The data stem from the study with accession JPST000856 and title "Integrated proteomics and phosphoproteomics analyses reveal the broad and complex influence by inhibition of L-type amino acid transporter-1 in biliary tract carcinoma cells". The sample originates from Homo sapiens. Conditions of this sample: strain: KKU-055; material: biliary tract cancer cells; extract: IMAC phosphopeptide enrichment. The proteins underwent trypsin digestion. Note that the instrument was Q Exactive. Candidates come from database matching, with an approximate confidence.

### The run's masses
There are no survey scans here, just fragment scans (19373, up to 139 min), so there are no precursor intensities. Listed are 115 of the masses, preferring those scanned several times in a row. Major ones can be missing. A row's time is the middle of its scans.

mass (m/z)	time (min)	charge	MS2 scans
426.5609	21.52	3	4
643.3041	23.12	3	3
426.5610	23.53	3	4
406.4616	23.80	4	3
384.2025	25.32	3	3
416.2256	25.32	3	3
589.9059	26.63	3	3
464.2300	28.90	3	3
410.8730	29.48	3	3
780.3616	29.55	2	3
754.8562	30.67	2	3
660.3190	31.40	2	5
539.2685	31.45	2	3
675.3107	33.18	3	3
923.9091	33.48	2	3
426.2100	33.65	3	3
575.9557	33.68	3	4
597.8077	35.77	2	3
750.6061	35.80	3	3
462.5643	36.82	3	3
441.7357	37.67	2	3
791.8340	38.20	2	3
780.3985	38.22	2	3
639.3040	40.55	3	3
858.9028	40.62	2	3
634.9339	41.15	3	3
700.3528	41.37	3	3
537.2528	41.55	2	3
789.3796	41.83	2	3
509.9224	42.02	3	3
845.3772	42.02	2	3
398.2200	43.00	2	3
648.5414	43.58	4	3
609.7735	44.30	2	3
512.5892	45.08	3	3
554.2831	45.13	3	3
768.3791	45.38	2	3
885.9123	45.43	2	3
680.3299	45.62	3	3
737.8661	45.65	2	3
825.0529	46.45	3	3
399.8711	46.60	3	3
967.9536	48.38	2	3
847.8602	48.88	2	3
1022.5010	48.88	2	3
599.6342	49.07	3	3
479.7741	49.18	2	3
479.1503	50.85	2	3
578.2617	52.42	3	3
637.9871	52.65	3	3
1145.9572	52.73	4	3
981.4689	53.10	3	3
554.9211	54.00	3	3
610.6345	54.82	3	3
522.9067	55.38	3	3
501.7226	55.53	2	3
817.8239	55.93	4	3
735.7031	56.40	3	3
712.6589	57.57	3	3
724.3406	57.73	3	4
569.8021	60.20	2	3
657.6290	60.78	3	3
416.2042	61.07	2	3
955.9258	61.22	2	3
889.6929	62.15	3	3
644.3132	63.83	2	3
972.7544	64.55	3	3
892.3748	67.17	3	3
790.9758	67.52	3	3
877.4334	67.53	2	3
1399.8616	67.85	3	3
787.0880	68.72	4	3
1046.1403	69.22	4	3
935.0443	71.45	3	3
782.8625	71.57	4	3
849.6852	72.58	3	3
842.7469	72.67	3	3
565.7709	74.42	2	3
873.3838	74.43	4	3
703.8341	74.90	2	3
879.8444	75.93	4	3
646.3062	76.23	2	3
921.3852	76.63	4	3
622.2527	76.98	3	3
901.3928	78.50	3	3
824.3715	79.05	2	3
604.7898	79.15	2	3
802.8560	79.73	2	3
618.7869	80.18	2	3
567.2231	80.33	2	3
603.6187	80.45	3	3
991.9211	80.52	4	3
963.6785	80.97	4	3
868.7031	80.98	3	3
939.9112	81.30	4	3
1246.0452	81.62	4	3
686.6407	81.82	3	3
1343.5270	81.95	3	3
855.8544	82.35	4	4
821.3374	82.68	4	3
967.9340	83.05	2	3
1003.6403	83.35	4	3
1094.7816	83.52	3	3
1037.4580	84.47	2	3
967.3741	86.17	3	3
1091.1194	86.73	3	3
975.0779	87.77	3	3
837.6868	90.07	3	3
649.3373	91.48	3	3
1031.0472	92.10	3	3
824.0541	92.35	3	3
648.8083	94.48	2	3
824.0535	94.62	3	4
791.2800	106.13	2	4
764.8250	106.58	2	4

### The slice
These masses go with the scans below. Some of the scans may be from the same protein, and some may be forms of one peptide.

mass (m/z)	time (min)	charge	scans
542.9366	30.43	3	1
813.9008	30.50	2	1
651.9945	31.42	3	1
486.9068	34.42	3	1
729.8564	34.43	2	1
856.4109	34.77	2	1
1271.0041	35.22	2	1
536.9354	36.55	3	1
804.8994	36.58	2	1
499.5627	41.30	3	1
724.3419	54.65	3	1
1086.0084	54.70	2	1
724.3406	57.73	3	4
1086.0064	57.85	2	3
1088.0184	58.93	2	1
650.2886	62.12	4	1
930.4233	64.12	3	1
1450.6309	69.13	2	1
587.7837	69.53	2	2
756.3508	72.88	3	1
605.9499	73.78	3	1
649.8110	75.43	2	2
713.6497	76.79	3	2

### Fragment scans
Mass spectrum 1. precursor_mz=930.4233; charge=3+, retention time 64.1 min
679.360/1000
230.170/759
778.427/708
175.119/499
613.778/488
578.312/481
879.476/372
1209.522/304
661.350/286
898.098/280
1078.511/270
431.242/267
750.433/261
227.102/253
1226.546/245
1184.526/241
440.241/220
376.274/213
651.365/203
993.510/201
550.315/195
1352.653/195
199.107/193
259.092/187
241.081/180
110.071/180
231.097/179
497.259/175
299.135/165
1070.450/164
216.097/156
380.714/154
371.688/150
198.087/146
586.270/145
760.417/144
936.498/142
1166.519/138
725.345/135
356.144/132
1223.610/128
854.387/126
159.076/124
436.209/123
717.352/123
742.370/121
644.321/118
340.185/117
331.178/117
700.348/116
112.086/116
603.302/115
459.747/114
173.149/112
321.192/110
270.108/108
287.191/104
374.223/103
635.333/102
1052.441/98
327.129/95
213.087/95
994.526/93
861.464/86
Proposed peptide: [TMT6plex]-GSGFTVTGGTEELPEEEGGGGS[Phospho]GGRR
Certainty: very strong, 99%
Protein: Mediator of RNA polymerase II transcription subunit 12 (MED12, Q93074)
Peak assignments: b5 = 679.360; whole tag = 230.170; b6 = 778.427; y1 = 175.119; y13-98^2 = 613.778; b4 = 578.312; b7 = 879.476; b5-18 = 661.350; b3 = 431.242; a6 = 750.433; int. PE = 227.102; y13-98 = 1226.546; a5 = 651.365; b9 = 993.510; a4 = 550.315; b12 = 1352.653; int. PE-28 = 199.107; int. EE = 259.092; int. EE-18 = 241.081; int. TE = 231.097; int. TGG = 216.097; y9-98^2 = 371.688; int. TGG-18 = 198.087; b6-18 = 760.417; b8 = 936.498; int. PEE = 356.144; b11 = 1223.610; int. TG = 159.076; y10-98^2 = 436.209; y9-98 = 742.370; int. ELP = 340.185; R-17 immonium = 112.086; b1 = 287.191; b2 = 374.223; int. TE-18 = 213.087; b7-18 = 861.464

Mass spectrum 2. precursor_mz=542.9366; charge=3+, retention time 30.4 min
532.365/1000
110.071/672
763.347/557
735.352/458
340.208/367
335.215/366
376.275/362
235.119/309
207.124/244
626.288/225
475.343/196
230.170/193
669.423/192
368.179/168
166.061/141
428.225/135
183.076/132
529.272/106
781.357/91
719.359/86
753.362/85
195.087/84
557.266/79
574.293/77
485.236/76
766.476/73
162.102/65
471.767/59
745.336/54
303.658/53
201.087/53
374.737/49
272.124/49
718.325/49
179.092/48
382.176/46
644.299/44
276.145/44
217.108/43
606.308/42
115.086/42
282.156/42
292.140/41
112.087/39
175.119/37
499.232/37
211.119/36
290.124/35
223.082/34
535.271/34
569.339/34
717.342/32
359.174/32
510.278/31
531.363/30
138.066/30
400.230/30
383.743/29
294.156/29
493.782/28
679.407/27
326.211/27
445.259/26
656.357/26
Proposed peptide: [Acetyl]-SAARES[Phospho]HPHGVK[TMT6plex]
Certainty: very strong, 99%
Protein: Small acidic protein (SMAP, O00193)
Peak assignments: y3 = 532.365; H immonium = 110.071; b7-98 = 763.347; y4^2 = 335.215; y1 = 376.275; int. HP = 235.119; int. HP-28 = 207.124; b6-98 = 626.288; y2 = 475.343; whole tag = 230.170; y4 = 669.423; b4 = 428.225; b2-18 = 183.076; a5 = 529.272; int. HG = 195.087; b5 = 557.266; y5 = 766.476; b2 = 201.087; b3 = 272.124; b7-98^2 = 382.176; int. PHG = 292.140; R-17 immonium = 112.087; b9-98^2 = 499.232; p-98^3 = 510.278; a4 = 400.230; y5^2 = 383.743; int. HGV = 294.156

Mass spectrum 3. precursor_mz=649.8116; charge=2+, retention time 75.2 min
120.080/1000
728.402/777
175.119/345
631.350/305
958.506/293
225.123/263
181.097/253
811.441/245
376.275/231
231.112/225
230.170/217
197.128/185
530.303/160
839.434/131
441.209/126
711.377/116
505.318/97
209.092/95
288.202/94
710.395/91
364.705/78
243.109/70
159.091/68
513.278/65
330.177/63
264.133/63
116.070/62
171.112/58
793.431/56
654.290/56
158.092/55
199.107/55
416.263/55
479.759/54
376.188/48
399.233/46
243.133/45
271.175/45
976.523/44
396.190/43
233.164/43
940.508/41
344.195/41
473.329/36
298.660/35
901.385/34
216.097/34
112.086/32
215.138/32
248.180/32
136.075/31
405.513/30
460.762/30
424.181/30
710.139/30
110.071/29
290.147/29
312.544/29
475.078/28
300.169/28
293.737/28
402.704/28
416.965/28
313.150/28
Proposed peptide: [Acetyl]-SIFT[Phospho]PTNQIR
Certainty: very strong, 99%
Protein: Ribosome maturation protein SBDS (SBDS, Q9Y3A5)
Peak assignments: F immonium = 120.080; y6 = 728.402; y1 = 175.119; y5 = 631.350; y8-98 = 958.506; b2-18 = 225.123; int. PT-18 = 181.097; y7-98 = 811.441; y4 = 530.303; int. PTNQ = 441.209; y6-17 = 711.377; y2 = 288.202; y6-18 = 710.395; y6^2 = 364.705; int. NQ = 243.109; y4-17 = 513.278; int. PT-28 = 171.112; y1-17 = 158.092; int. PT = 199.107; y3 = 416.263; y8-98^2 = 479.759; y3-17 = 399.233; b2 = 243.133; y2-17 = 271.175; int. TN = 216.097; R-17 immonium = 112.086; a2 = 215.138; int. PTN = 313.150

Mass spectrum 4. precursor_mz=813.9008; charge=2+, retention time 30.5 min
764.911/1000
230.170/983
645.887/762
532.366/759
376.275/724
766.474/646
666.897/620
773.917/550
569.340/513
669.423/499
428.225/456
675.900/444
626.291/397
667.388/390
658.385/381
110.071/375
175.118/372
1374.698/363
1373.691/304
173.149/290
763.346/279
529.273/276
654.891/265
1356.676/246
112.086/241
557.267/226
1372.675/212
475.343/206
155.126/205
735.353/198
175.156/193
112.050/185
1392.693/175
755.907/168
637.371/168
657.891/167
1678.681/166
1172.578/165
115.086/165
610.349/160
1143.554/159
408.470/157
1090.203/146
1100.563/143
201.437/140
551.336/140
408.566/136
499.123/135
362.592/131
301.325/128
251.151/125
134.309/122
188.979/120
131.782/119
Same neutral mass as scan 2, in a different charge state and at about the same time. The peaks in common include scan 2's b4, b5, y1, y2, y3, y4 and y5.
Proposed peptide: [Acetyl]-SAARES[Phospho]HPHGVK[TMT6plex]
Certainty: very strong, 99%
Protein: Small acidic protein (SMAP, O00193)
Peak assignments: p-98^2 = 764.911; whole tag = 230.170; y3 = 532.366; y1 = 376.275; y5 = 766.474; y4 = 669.423; b4 = 428.225; b6-98 = 626.291; H immonium = 110.071; b7-98 = 763.346; a5 = 529.273; R-17 immonium = 112.086; b5 = 557.267; y2 = 475.343

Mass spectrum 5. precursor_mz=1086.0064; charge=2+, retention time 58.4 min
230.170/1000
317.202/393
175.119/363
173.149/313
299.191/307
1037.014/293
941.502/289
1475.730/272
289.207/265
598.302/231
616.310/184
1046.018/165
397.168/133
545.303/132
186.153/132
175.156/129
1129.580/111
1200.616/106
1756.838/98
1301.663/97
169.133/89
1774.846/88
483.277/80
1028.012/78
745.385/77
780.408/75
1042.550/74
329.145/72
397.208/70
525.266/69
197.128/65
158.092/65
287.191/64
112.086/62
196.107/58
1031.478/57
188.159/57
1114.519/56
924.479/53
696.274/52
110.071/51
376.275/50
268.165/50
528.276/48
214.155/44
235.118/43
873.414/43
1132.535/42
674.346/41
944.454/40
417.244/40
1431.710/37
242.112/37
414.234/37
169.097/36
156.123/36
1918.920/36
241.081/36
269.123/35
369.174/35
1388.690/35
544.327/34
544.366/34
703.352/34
Proposed peptide: [TMT6plex]-S[Phospho]PSDSSTASTPVAEQIER
Certainty: very strong, 98%
Protein: Drebrin (DBN1, Q16643)
Peak assignments: whole tag = 230.170; y1 = 175.119; p-98^2 = 1037.014; y8 = 941.502; y14 = 1475.730; b4-98 = 598.302; b1 = 397.168; y4 = 545.303; y10 = 1129.580; y11 = 1200.616; y17-18 = 1756.838; y12 = 1301.663; int. PV-28 = 169.133; y17 = 1774.846; b3-98 = 483.277; y6 = 745.385; y9 = 1042.550; int. AEQ = 329.145; int. PVAE = 397.208; int. PVAEQ = 525.266; int. PV = 197.128; y1-17 = 158.092; R-17 immonium = 112.086; b9-98 = 1031.478; y8-17 = 924.479; b4 = 696.274; int. PVA = 268.165; y4-17 = 528.276; b7-98 = 873.414; b10-98 = 1132.535; y5 = 674.346; b8-98 = 944.454; y3 = 417.244; a1 = 369.174; y13 = 1388.690

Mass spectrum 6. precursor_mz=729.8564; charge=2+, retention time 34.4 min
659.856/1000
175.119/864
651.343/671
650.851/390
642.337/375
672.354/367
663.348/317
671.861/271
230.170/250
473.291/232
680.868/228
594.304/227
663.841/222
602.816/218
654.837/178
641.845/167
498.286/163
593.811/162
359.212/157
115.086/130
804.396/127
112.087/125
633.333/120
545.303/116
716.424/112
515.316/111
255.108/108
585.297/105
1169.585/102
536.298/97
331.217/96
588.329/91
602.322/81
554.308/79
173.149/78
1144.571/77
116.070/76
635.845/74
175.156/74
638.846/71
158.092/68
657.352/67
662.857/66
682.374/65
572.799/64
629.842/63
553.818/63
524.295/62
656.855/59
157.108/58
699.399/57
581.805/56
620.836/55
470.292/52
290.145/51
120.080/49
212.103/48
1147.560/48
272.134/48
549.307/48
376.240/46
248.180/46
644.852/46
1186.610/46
Proposed peptide: [TMT6plex]-ERPSS[Phospho]FRDR
Certainty: strong, 95%
Protein: Arginine/serine-rich protein PNISR (PNISR, Q8TF01)
Peak assignments: y1 = 175.119; whole tag = 230.170; p-98^2 = 680.868; b2-17 = 498.286; b8-98^2 = 593.811; b1 = 359.212; R-17 immonium = 112.087; b2 = 515.316; b7^2 = 585.297; b7 = 1169.585; b7-98^2 = 536.298; a1 = 331.217; y1-17 = 158.092; b4-17 = 682.374; y1-18 = 157.108; b4 = 699.399; y2 = 290.145; F immonium = 120.080; y2-18 = 272.134; b8-98 = 1186.610

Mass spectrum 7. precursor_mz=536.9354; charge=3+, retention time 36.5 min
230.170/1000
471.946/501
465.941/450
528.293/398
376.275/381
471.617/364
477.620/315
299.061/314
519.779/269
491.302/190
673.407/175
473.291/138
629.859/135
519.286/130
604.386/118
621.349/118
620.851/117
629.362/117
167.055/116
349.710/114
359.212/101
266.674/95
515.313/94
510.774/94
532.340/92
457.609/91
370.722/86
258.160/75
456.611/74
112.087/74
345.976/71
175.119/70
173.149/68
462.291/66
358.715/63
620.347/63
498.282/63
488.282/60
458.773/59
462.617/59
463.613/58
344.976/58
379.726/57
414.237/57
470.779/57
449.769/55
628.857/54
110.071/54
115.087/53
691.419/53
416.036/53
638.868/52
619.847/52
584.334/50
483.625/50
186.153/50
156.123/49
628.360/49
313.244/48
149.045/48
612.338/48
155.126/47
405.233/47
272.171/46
Proposed peptide: [TMT6plex]-ERS[Phospho]RS[Phospho]IDK[TMT6plex]
Certainty: very strong, 99%
Protein: Arginine/serine-rich protein PNISR (PNISR, Q8TF01)
Peak assignments: whole tag = 230.170; y1 = 376.275; y2 = 491.302; y4-98 = 673.407; y2-18 = 473.291; y3 = 604.386; b1 = 359.212; b2 = 515.313; b4-98^2 = 370.722; b2^2 = 258.160; R-17 immonium = 112.087; b2-17 = 498.282; b3-98 = 584.334

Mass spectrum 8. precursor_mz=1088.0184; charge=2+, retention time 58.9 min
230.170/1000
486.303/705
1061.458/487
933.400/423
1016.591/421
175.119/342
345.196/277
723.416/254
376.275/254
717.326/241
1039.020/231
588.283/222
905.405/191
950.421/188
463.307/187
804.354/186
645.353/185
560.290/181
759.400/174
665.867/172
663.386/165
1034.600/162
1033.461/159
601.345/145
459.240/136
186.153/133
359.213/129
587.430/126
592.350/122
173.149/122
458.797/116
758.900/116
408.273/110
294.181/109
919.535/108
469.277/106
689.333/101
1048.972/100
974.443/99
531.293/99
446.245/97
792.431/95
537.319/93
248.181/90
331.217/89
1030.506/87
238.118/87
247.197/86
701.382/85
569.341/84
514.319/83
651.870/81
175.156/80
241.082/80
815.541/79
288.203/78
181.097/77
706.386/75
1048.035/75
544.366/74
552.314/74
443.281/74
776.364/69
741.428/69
Proposed peptide: [TMT6plex]-DNEESEQPPVPGT[Phospho]PTLR
Certainty: strong, 90%
Protein: ATP-binding cassette sub-family C member 4 (ABCC4, O15439)
Peak assignments: whole tag = 230.170; y4 = 486.303; b7 = 1061.458; b6 = 933.400; y10-98 = 1016.591; y1 = 175.119; b1 = 345.196; y7-98 = 723.416; b4 = 717.326; p-98^2 = 1039.020; b3 = 588.283; a6 = 905.405; b5 = 804.354; a3 = 560.290; a7 = 1033.461; b2 = 459.240; int. PPV = 294.181; y9-98 = 919.535; y4-17 = 469.277; a4 = 689.333; y5-98 = 569.341; y2 = 288.203; a5 = 776.364

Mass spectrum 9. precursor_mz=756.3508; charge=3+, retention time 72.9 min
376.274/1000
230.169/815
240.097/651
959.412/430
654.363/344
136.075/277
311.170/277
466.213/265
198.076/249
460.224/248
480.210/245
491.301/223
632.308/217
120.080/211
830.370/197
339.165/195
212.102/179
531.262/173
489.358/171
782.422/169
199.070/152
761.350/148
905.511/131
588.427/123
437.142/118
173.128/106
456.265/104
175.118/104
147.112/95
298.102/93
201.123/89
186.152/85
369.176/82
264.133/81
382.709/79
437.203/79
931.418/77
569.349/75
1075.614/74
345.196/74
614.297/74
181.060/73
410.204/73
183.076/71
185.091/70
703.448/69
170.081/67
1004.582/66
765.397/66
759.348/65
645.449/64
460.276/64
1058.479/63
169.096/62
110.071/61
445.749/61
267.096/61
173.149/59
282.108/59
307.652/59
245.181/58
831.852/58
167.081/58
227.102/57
Proposed peptide: [TMT6plex]-DDATES[Phospho]EVESLQYDK[TMT6plex]
Certainty: very strong, 99%
Protein: Centrosomal protein of 120 kDa (CEP120, Q8N960)
Peak assignments: y1 = 376.274; whole tag = 230.169; b7-98 = 959.412; y3 = 654.363; Y immonium = 136.075; b2 = 460.224; y2 = 491.301; b4 = 632.308; b6-98 = 830.370; b3 = 531.262; y4 = 782.422; b5 = 761.350; y4-18^2 = 382.709; b1 = 345.196; b4-18 = 614.297; y4-17 = 765.397; b8-98 = 1058.479

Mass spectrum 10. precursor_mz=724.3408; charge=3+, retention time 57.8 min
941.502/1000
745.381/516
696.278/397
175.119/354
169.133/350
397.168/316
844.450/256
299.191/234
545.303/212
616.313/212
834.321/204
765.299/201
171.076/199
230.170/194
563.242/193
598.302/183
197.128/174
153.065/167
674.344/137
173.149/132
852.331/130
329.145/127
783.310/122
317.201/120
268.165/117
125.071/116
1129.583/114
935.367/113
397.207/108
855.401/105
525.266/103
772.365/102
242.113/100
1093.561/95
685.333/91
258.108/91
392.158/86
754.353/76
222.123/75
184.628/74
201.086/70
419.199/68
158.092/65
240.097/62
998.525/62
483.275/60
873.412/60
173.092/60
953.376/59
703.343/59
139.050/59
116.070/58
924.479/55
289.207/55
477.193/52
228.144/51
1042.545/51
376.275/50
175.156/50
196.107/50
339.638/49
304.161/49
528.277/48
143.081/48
Same neutral mass as scan 5, in a different charge state. Shared peaks include that scan's b4, y1, y4, y5, y6, y8, y9 and y10.
Proposed peptide: [TMT6plex]-S[Phospho]PSDSSTASTPVAEQIER
Certainty: strong, 90%
Not ruled out: [TMT6plex]-SPS[Phospho]DSSTASTPVAEQIER (very weak, 5%)
The doubt is over which residue is modified.
Protein: Drebrin (DBN1, Q16643)
Peak assignments, assuming the first: y8 = 941.502; y6 = 745.381; b4 = 696.278; y1 = 175.119; int. PV-28 = 169.133; b1 = 397.168; y7 = 844.450; y4 = 545.303; b5-18 = 765.299; whole tag = 230.170; b3-18 = 563.242; b4-98 = 598.302; int. PV = 197.128; y5 = 674.344; b6-18 = 852.331; int. AEQ = 329.145; b5 = 783.310; int. PVA = 268.165; y10 = 1129.583; int. PVAE = 397.207; int. PVAEQ = 525.266; b6-98 = 772.365; b5-98 = 685.333; int. EQ = 258.108; int. AE = 201.086; y1-17 = 158.092; int. EQ-18 = 240.097; b3-98 = 483.275; b7-98 = 873.412; int. TA = 173.092; b7-18 = 953.376; y8-17 = 924.479; y9 = 1042.545; y2 = 304.161; y4-17 = 528.277

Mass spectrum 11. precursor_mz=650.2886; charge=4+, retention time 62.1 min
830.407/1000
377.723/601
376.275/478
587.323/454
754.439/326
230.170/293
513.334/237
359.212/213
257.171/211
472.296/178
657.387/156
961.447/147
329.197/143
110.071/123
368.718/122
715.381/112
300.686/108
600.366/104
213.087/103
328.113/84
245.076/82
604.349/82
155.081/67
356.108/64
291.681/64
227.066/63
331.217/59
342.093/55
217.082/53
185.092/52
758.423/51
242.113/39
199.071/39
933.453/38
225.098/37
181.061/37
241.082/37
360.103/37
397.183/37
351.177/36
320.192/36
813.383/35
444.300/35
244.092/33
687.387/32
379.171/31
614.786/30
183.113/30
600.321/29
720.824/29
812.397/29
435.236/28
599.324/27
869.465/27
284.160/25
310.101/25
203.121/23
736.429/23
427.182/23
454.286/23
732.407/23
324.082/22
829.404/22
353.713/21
Proposed peptide: [TMT6plex]-ELDQDMVT[Phospho]EDEDDPGSHK[TMT6plex]
Certainty: very strong, 99%
Protein: Bromodomain adjacent to zinc finger domain protein 1A (BAZ1A, Q9NRL2)
Peak assignments: b5 = 830.407; y5^2 = 377.723; y1 = 376.275; b3 = 587.323; y5 = 754.439; whole tag = 230.170; y2 = 513.334; b1 = 359.212; y2^2 = 257.171; b2 = 472.296; y4 = 657.387; b6 = 961.447; y4^2 = 329.197; H immonium = 110.071; y5-18^2 = 368.718; b4 = 715.381; y3^2 = 300.686; y3 = 600.366; int. DP = 213.087; int. DDP = 328.113; int. ED = 245.076; int. PG = 155.081; y3-18^2 = 291.681; int. ED-18 = 227.066; a1 = 331.217; int. DED-18 = 342.093; int. ED-28 = 217.082; int. DP-28 = 185.092; int. PGS = 242.113; a6 = 933.453; int. SH = 225.098; int. DED = 360.103; y4-18^2 = 320.192; b5-17 = 813.383; a2 = 444.300; int. DQ = 244.092; a4 = 687.387; int. PGSH = 379.171; y9^2 = 614.786; y11-98^2 = 720.824; b5-18 = 812.397; y6^2 = 435.236; y6 = 869.465; y5-18 = 736.429; b2-18 = 454.286

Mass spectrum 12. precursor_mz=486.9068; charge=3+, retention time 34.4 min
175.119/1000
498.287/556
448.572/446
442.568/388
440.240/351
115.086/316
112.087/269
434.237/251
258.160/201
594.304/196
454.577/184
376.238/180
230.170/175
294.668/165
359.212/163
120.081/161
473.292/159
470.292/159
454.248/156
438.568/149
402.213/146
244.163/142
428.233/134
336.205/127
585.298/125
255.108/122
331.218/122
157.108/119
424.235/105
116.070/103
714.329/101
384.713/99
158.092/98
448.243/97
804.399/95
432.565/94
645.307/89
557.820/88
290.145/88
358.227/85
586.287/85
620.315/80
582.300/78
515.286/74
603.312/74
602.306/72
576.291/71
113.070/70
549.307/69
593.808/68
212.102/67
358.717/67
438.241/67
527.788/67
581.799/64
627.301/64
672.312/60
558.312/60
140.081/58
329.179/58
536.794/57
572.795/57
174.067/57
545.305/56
The same neutral mass as scan 6, at another charge and at about the same time. Recurring here: scan 6's b1, y1 and y2.
Proposed peptide: [TMT6plex]-ERPSS[Phospho]FRDR
Certainty: moderate, 65%
Not ruled out: [TMT6plex]-ERPS[Phospho]SFRDR (very weak, 30%)
The doubt is over which residue is modified.
Protein: Arginine/serine-rich protein PNISR (PNISR, Q8TF01)
Peak assignments, assuming the first: y1 = 175.119; b2-17 = 498.287; R-17 immonium = 112.087; b2^2 = 258.160; whole tag = 230.170; b1 = 359.212; F immonium = 120.081; p-98^3 = 454.248; y3-18 = 428.233; a1 = 331.218; y1-18 = 157.108; b5-98^2 = 384.713; y1-17 = 158.092; y2 = 290.145; y4-17 = 576.291; b8-98^2 = 593.808

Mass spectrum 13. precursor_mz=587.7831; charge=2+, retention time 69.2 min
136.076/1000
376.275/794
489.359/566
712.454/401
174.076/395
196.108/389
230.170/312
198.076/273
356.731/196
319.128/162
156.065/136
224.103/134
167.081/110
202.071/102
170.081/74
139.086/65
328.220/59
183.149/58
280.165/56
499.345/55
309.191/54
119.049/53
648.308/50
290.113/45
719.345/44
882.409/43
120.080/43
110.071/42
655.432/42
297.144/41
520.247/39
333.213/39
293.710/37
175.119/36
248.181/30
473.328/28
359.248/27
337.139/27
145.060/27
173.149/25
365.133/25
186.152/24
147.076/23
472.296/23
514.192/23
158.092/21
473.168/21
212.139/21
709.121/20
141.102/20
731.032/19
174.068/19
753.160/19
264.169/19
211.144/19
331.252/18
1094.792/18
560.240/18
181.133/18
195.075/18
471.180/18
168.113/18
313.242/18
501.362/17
Proposed peptide: no confident match

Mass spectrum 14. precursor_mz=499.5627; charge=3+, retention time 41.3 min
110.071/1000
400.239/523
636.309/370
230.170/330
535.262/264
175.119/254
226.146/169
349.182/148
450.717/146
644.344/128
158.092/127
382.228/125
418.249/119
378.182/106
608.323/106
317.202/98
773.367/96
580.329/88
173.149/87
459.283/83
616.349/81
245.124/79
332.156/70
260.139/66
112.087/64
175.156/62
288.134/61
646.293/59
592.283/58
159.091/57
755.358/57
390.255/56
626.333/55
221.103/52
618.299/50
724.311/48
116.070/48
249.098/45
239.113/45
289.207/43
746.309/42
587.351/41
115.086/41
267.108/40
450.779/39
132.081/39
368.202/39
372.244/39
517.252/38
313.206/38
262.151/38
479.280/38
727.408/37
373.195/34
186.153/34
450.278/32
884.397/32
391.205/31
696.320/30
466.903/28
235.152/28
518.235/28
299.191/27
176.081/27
Proposed peptide: [TMT6plex]-ST[Phospho]PEHTWSSR
Certainty: weak, 55%
Not ruled out: [TMT6plex]-STPEHT[Phospho]WSSR (weak, 40%)
The doubt is over which residue is modified.
Protein: Chromodomain-helicase-DNA-binding protein 1 (CHD1, O14646)
Peak assignments, assuming the first: H immonium = 110.071; b2-98 = 400.239; y5 = 636.309; whole tag = 230.170; y4 = 535.262; y1 = 175.119; y3 = 349.182; y1-17 = 158.092; y6-18^2 = 378.182; b1 = 317.202; y6 = 773.367; y2-17 = 245.124; y3-17 = 332.156; int. TW-28 = 260.139; R-17 immonium = 112.087; int. TW = 288.134; W immonium = 159.091; y6-18 = 755.358; b4-98 = 626.333; int. HT-18 = 221.103; y5-18 = 618.299; b4 = 724.311; int. EH-18 = 249.098; int. HT = 239.113; a1 = 289.207; int. EH = 267.108; y4-18 = 517.252; y2 = 262.151; y7-18 = 884.397; a4 = 696.320; p-98^3 = 466.903; y4-17 = 518.235

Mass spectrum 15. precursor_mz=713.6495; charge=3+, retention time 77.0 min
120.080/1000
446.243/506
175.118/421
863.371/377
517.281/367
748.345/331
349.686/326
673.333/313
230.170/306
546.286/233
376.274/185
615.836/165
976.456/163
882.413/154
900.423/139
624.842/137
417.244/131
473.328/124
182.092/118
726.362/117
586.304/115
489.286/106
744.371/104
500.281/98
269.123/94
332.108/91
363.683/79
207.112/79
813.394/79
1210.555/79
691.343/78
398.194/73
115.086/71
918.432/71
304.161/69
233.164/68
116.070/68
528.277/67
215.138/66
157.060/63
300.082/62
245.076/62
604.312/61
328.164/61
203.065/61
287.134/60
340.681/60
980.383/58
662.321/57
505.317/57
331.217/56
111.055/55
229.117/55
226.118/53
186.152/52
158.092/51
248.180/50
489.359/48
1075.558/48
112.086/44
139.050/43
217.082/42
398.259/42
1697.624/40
Proposed peptide: [TMT6plex]-TDASSAS[Phospho]SFLDSDELER
Certainty: strong, 85%
Not ruled out: [TMT6plex]-TDASS[Phospho]ASSFLDSDELER (very weak, 5%)
The doubt is over which residue is modified.
Protein: RNA-binding protein 39 (RBM39, Q14498)
Peak assignments, assuming the first: F immonium = 120.080; b2 = 446.243; y1 = 175.118; y7 = 863.371; b3 = 517.281; y6 = 748.345; b5-18 = 673.333; whole tag = 230.170; y4 = 546.286; y8 = 976.456; y3 = 417.244; b4-18 = 586.304; a3 = 489.286; b6-18 = 744.371; int. SDE = 332.108; y10 = 1210.555; b5 = 691.343; b8-98 = 918.432; y2 = 304.161; y4-18 = 528.277; int. DE = 245.076; b4 = 604.312; int. DS = 203.065; y2-17 = 287.134; b1 = 331.217; int. LD = 229.117; y1-17 = 158.092; R-17 immonium = 112.086; int. DE-28 = 217.082

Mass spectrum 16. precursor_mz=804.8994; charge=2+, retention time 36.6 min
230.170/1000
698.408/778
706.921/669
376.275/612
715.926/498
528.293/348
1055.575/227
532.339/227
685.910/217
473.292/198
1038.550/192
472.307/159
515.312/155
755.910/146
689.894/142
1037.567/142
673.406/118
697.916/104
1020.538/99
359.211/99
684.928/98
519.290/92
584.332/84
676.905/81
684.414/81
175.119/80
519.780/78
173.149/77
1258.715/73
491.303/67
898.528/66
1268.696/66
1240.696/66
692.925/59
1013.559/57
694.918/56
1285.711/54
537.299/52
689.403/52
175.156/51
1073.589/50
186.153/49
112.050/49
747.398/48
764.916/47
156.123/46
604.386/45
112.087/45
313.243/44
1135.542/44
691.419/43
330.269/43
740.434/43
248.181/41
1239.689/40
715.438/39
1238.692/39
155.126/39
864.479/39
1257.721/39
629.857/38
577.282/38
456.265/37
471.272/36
The same neutral mass as scan 7, at another charge and at about the same time. Shared peaks include scan 7's b1, b2, y1, y2 and y3.
Proposed peptide: [TMT6plex]-ERS[Phospho]RS[Phospho]IDK[TMT6plex]
Certainty: very strong, 99%
Protein: Arginine/serine-rich protein PNISR (PNISR, Q8TF01)
Peak assignments: whole tag = 230.170; y1 = 376.275; y2-18 = 473.292; b2 = 515.312; p-98^2 = 755.910; y4-98 = 673.406; b1 = 359.211; b3-98 = 584.332; y2 = 491.303; y3 = 604.386; R-17 immonium = 112.087; b7-98 = 1135.542; b4-98 = 740.434

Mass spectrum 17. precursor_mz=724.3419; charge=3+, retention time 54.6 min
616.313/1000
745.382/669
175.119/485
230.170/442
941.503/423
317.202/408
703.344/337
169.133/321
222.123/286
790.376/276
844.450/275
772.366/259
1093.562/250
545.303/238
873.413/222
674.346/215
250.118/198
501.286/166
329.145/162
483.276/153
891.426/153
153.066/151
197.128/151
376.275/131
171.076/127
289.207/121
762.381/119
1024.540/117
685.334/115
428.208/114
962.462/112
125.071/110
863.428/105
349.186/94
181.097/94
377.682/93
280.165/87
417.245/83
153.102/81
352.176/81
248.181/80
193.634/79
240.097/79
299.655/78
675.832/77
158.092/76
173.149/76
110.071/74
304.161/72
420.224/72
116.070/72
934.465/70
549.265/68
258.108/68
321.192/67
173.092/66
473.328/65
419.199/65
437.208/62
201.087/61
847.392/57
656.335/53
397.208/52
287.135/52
Same precursor as scan 10, but 3 min earlier. A modification may sit on another residue here, which would move the fragments between the two sites. Recurring here: that scan's y1, y2, y4, y5, y6, y7 and y8.
Proposed peptide: [TMT6plex]-SPSDSSTAST[Phospho]PVAEQIER
Certainty: strong, 85%
Not ruled out: [TMT6plex]-SPSDSSTAS[Phospho]TPVAEQIER (very weak, 10%)
The doubt is over which residue is modified.
Protein: Drebrin (DBN1, Q16643)
Peak assignments, assuming the first: b4 = 616.313; y6 = 745.382; y1 = 175.119; whole tag = 230.170; y8 = 941.503; b1 = 317.202; b5 = 703.344; int. PV-28 = 169.133; b6 = 790.376; y7 = 844.450; b6-18 = 772.366; y4 = 545.303; b7-18 = 873.413; y5 = 674.346; b3 = 501.286; int. AEQ = 329.145; b3-18 = 483.276; b7 = 891.426; int. PV = 197.128; a1 = 289.207; a6 = 762.381; y9-98 = 1024.540; b5-18 = 685.334; b8 = 962.462; a7 = 863.428; y3 = 417.245; int. EQ-18 = 240.097; y1-17 = 158.092; y2 = 304.161; a8 = 934.465; int. EQ = 258.108; int. TA = 173.092; int. AE = 201.087; y5-18 = 656.335; int. PVAE = 397.208; y2-17 = 287.135

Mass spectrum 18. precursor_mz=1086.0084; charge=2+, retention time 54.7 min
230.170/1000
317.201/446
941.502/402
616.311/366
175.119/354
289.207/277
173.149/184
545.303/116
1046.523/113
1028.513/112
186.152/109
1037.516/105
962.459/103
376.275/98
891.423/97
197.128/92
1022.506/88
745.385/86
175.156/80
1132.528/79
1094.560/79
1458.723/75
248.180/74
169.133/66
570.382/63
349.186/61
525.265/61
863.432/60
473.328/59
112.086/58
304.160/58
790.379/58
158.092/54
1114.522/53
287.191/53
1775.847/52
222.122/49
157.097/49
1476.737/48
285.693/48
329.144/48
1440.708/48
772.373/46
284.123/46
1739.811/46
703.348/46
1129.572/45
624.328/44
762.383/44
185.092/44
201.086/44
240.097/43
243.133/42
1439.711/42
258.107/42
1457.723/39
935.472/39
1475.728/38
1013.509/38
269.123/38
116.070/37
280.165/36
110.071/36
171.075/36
The same neutral mass as scan 17, in a different charge state and at about the same time. Shared peaks include scan 17's b6, b7, b8, y1, y2, y4, y6 and y8.
Proposed peptide: [TMT6plex]-SPSDSSTAST[Phospho]PVAEQIER
Certainty: moderate, 70%
Not ruled out: [TMT6plex]-SPSDSSTAS[Phospho]TPVAEQIER (very weak, 25%)
The doubt is over which residue is modified.
Protein: Drebrin (DBN1, Q16643)
Peak assignments, assuming the first: whole tag = 230.170; b1 = 317.201; y8 = 941.502; b4 = 616.311; y1 = 175.119; a1 = 289.207; y4 = 545.303; b8 = 962.459; b7 = 891.423; int. PV = 197.128; y6 = 745.385; b10-98 = 1132.528; int. PV-28 = 169.133; int. PVAEQ = 525.265; a7 = 863.432; R-17 immonium = 112.086; y2 = 304.160; b6 = 790.379; y1-17 = 158.092; int. PS-28 = 157.097; int. AEQ = 329.144; b6-18 = 772.373; b5 = 703.348; a6 = 762.383; int. PS = 185.092; int. AE = 201.086; int. EQ-18 = 240.097; int. IE = 243.133; int. EQ = 258.107; y14-98 = 1457.723

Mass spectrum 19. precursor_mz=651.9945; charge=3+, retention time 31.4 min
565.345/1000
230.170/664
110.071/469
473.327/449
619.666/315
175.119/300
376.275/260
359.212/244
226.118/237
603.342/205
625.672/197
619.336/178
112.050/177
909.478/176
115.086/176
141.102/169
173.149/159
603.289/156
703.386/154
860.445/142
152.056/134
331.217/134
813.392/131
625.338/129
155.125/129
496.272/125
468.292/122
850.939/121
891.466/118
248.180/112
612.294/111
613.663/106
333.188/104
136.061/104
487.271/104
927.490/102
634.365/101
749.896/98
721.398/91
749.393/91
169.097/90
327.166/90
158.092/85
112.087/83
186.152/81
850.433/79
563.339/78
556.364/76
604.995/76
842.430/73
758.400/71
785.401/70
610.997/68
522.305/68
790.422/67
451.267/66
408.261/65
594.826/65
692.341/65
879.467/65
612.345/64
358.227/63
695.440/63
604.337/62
Proposed peptide: [TMT6plex]-EHTSETTERT[Phospho]PK[TMT6plex]
Certainty: strong, 85%
Not ruled out: [TMT6plex]-EHTSETT[Phospho]ERTPK[TMT6plex] (very weak, 5%)
The doubt is over which residue is modified.
Protein: Centromere protein F (CENPF, P49454)
Peak assignments, assuming the first: whole tag = 230.170; H immonium = 110.071; y2 = 473.327; p-98^3 13C = 619.666; y1 = 376.275; b1 = 359.212; p-98^3 = 619.336; a1 = 331.217; b5 = 813.392; b2 = 496.272; y11-98^2 13C = 749.896; y11-98^2 = 749.393; R-17 immonium = 112.087; y3-98 = 556.364; a5 = 785.401; y7-98^2 = 522.305; b10-98^2 = 692.341

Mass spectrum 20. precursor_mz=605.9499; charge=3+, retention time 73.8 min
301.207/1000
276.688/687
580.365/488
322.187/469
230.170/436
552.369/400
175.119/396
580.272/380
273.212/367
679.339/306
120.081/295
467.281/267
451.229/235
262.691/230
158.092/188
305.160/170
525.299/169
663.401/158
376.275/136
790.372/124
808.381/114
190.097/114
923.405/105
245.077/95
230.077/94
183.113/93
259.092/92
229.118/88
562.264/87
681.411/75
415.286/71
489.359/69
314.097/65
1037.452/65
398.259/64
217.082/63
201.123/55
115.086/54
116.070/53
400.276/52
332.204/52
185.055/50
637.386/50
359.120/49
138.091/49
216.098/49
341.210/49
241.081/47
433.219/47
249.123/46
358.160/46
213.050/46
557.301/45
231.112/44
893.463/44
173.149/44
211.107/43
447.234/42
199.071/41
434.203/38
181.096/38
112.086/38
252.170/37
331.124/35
Proposed peptide: [TMT6plex]-APS[Phospho]LTNDEVEEFR
Certainty: strong, 95%
Protein: Probable ATP-dependent RNA helicase DDX10 (DDX10, Q13206)
Peak assignments: b1 = 301.207; b4-98 = 580.365; y2 = 322.187; whole tag = 230.170; y1 = 175.119; y4 = 580.272; a1 = 273.212; y5 = 679.339; F immonium = 120.081; b3-98 = 467.281; y3 = 451.229; y1-17 = 158.092; y2-17 = 305.160; y6-18 = 790.372; y6 = 808.381; y7 = 923.405; int. DE = 245.077; int. ND = 230.077; int. EE = 259.092; int. EV = 229.118; y4-18 = 562.264; b5-98 = 681.411; y8 = 1037.452; b2 = 398.259; int. DE-28 = 217.082; int. EV-28 = 201.123; int. NDE = 359.120; int. TN = 216.098; int. EE-18 = 241.081; y3-18 = 433.219; int. EVE = 358.160; int. EV-18 = 211.107; y3-17 = 434.203; R-17 immonium = 112.086; int. TND = 331.124

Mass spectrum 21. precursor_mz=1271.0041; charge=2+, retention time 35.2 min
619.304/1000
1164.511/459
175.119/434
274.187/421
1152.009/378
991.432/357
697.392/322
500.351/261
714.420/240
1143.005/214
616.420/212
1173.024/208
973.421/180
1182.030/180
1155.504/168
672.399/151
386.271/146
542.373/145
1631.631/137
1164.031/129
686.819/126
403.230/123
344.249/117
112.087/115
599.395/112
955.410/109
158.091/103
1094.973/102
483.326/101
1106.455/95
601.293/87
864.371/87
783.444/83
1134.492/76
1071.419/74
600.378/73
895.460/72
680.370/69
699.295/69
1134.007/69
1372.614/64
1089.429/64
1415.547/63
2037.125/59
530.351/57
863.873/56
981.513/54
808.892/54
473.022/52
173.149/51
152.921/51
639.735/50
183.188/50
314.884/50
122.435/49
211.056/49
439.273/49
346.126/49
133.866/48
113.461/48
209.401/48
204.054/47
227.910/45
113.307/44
Proposed peptide: [TMT6plex]-RRGDS[Phospho]ES[Phospho]EEDEQDSEEVR
Certainty: strong, 95%
Protein: Splicing factor C9orf78 (C9orf78, Q9NZ63)
Peak assignments: y5 = 619.304; y1 = 175.119; y2 = 274.187; y8 = 991.432; b4-17 = 697.392; b4 = 714.420; y8-18 = 973.421; b1 = 386.271; b2 = 542.373; y3 = 403.230; R-17 immonium = 112.087; b3 = 599.395; y1-17 = 158.091; y9 = 1106.455; y5-18 = 601.293; b5-98 = 783.444; y9-17 = 1089.429; int. SEE = 346.126

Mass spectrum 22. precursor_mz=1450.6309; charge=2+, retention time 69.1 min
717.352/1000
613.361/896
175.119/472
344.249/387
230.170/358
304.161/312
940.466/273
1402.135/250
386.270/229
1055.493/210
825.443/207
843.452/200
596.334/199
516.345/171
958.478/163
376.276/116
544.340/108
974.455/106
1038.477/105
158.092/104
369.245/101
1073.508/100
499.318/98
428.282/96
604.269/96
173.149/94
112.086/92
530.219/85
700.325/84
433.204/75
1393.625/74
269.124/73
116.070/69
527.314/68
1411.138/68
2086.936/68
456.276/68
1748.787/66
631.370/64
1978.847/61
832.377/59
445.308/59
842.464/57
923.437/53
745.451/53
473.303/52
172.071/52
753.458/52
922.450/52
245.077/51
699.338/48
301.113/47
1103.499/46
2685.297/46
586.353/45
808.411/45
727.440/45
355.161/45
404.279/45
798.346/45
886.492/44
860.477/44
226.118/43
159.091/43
Proposed peptide: [TMT6plex]-RSASPDDDLGS[Phospho]SNWEAADLGNEER
Certainty: weak, 50%
Not ruled out: [TMT6plex]-RSASPDDDLGSS[Phospho]NWEAADLGNEER (weak, 50%)
The doubt is over which residue is modified.
Protein: Small acidic protein (SMAP, O00193)
Peak assignments, assuming the first: y6 = 717.352; b4-18 = 613.361; y1 = 175.119; whole tag = 230.170; y2 = 304.161; b7-18 = 940.466; b1 = 386.270; b8-18 = 1055.493; b6-18 = 825.443; b6 = 843.452; a3 = 516.345; b7 = 958.478; b3 = 544.340; y9 = 974.455; y1-17 = 158.092; b8 = 1073.508; y5 = 604.269; R-17 immonium = 112.086; y4-17 = 530.219; y6-17 = 700.325; y3 = 433.204; b3-17 = 527.314; b2-17 = 456.276; b4 = 631.370; y7 = 832.377; a2 = 445.308; b2 = 473.303; int. GN = 172.071; y6-18 = 699.338; int. GNE = 301.113; y10 = 1103.499; W immonium = 159.091

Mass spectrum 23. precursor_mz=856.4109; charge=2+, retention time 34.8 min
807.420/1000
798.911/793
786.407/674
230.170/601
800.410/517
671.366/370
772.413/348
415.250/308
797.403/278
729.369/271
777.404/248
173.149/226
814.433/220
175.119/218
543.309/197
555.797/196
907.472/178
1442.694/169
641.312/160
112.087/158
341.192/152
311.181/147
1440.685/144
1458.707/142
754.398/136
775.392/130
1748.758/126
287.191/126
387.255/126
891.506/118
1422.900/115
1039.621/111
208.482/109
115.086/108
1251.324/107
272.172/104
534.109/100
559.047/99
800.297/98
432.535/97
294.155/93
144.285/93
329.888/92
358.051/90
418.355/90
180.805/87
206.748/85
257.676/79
Proposed peptide: [TMT6plex]-GQQQEPGRYPS[Phospho]R
Certainty: very strong, 99%
Protein: Bromodomain adjacent to zinc finger domain protein 1A (BAZ1A, Q9NRL2)
Peak assignments: p-98^2 = 807.420; whole tag = 230.170; b5 = 800.410; b4 = 671.366; a5 = 772.413; b2 = 415.250; y7-98 = 814.433; y1 = 175.119; b3 = 543.309; b8^2 = 555.797; R-17 immonium = 112.087; y3-98 = 341.192; int. PGR = 311.181; b1 = 287.191; a2 = 387.255

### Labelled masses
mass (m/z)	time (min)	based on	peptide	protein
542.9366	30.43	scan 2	[Acetyl]-SAARES[Phospho]HPHGVK[TMT6plex]	SMAP
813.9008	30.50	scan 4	[Acetyl]-SAARES[Phospho]HPHGVK[TMT6plex]	SMAP
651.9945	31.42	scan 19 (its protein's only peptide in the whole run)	[TMT6plex]-EHTSETTERT[Phospho]PK[TMT6plex] (site uncertain)	CENPF (rests on one peptide)
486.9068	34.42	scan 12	[TMT6plex]-ERPSS[Phospho]FRDR (site uncertain)	PNISR
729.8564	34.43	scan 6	[TMT6plex]-ERPSS[Phospho]FRDR	PNISR
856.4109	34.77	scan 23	[TMT6plex]-GQQQEPGRYPS[Phospho]R	BAZ1A
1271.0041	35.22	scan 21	[TMT6plex]-RRGDS[Phospho]ES[Phospho]EEDEQDSEEVR	C9orf78
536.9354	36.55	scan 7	[TMT6plex]-ERS[Phospho]RS[Phospho]IDK[TMT6plex]	PNISR
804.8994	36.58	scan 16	[TMT6plex]-ERS[Phospho]RS[Phospho]IDK[TMT6plex]	PNISR
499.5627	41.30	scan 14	[TMT6plex]-ST[Phospho]PEHTWSSR (site uncertain)	CHD1
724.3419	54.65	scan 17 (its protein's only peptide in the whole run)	[TMT6plex]-SPSDSSTAST[Phospho]PVAEQIER (site uncertain)	DBN1 (rests on one peptide)
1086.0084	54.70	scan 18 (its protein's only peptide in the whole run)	[TMT6plex]-SPSDSSTAST[Phospho]PVAEQIER (site uncertain)	DBN1 (rests on one peptide)
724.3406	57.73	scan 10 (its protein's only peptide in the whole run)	[TMT6plex]-S[Phospho]PSDSSTASTPVAEQIER (site uncertain)	DBN1 (rests on one peptide)
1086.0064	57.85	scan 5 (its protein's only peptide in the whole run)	[TMT6plex]-S[Phospho]PSDSSTASTPVAEQIER	DBN1 (rests on one peptide)
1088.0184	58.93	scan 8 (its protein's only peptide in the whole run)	[TMT6plex]-DNEESEQPPVPGT[Phospho]PTLR	ABCC4 (rests on one peptide)
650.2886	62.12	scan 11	[TMT6plex]-ELDQDMVT[Phospho]EDEDDPGSHK[TMT6plex]	BAZ1A
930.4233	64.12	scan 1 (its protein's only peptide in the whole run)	[TMT6plex]-GSGFTVTGGTEELPEEEGGGGS[Phospho]GGRR	MED12 (rests on one peptide)
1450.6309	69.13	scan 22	[TMT6plex]-RSASPDDDLGS[Phospho]SNWEAADLGNEER (site uncertain)	SMAP
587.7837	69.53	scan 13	unassigned	-
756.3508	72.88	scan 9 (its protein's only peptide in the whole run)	[TMT6plex]-DDATES[Phospho]EVESLQYDK[TMT6plex]	CEP120 (rests on one peptide)
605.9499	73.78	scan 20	[TMT6plex]-APS[Phospho]LTNDEVEEFR	DDX10
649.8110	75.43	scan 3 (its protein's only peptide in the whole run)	[Acetyl]-SIFT[Phospho]PTNQIR	SBDS (rests on one peptide)
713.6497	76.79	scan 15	[TMT6plex]-TDASSAS[Phospho]SFLDSDELER (site uncertain)	RBM39

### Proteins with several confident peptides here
- Scans 2, 4 and 22: 2 peptides of Small acidic protein (SMAP, O00193). These scans cover residues 2-37 of its 183 residues.
- Scans 6, 7, 12 and 16: 2 peptides of Arginine/serine-rich protein PNISR (PNISR, Q8TF01). These scans cover residues 200-208 and 668-675 of its 805 residues.
- Scans 11 and 23: 2 peptides of Bromodomain adjacent to zinc finger domain protein 1A (BAZ1A, Q9NRL2). These scans cover residues 724-741 and 1286-1297 of its 1556 residues.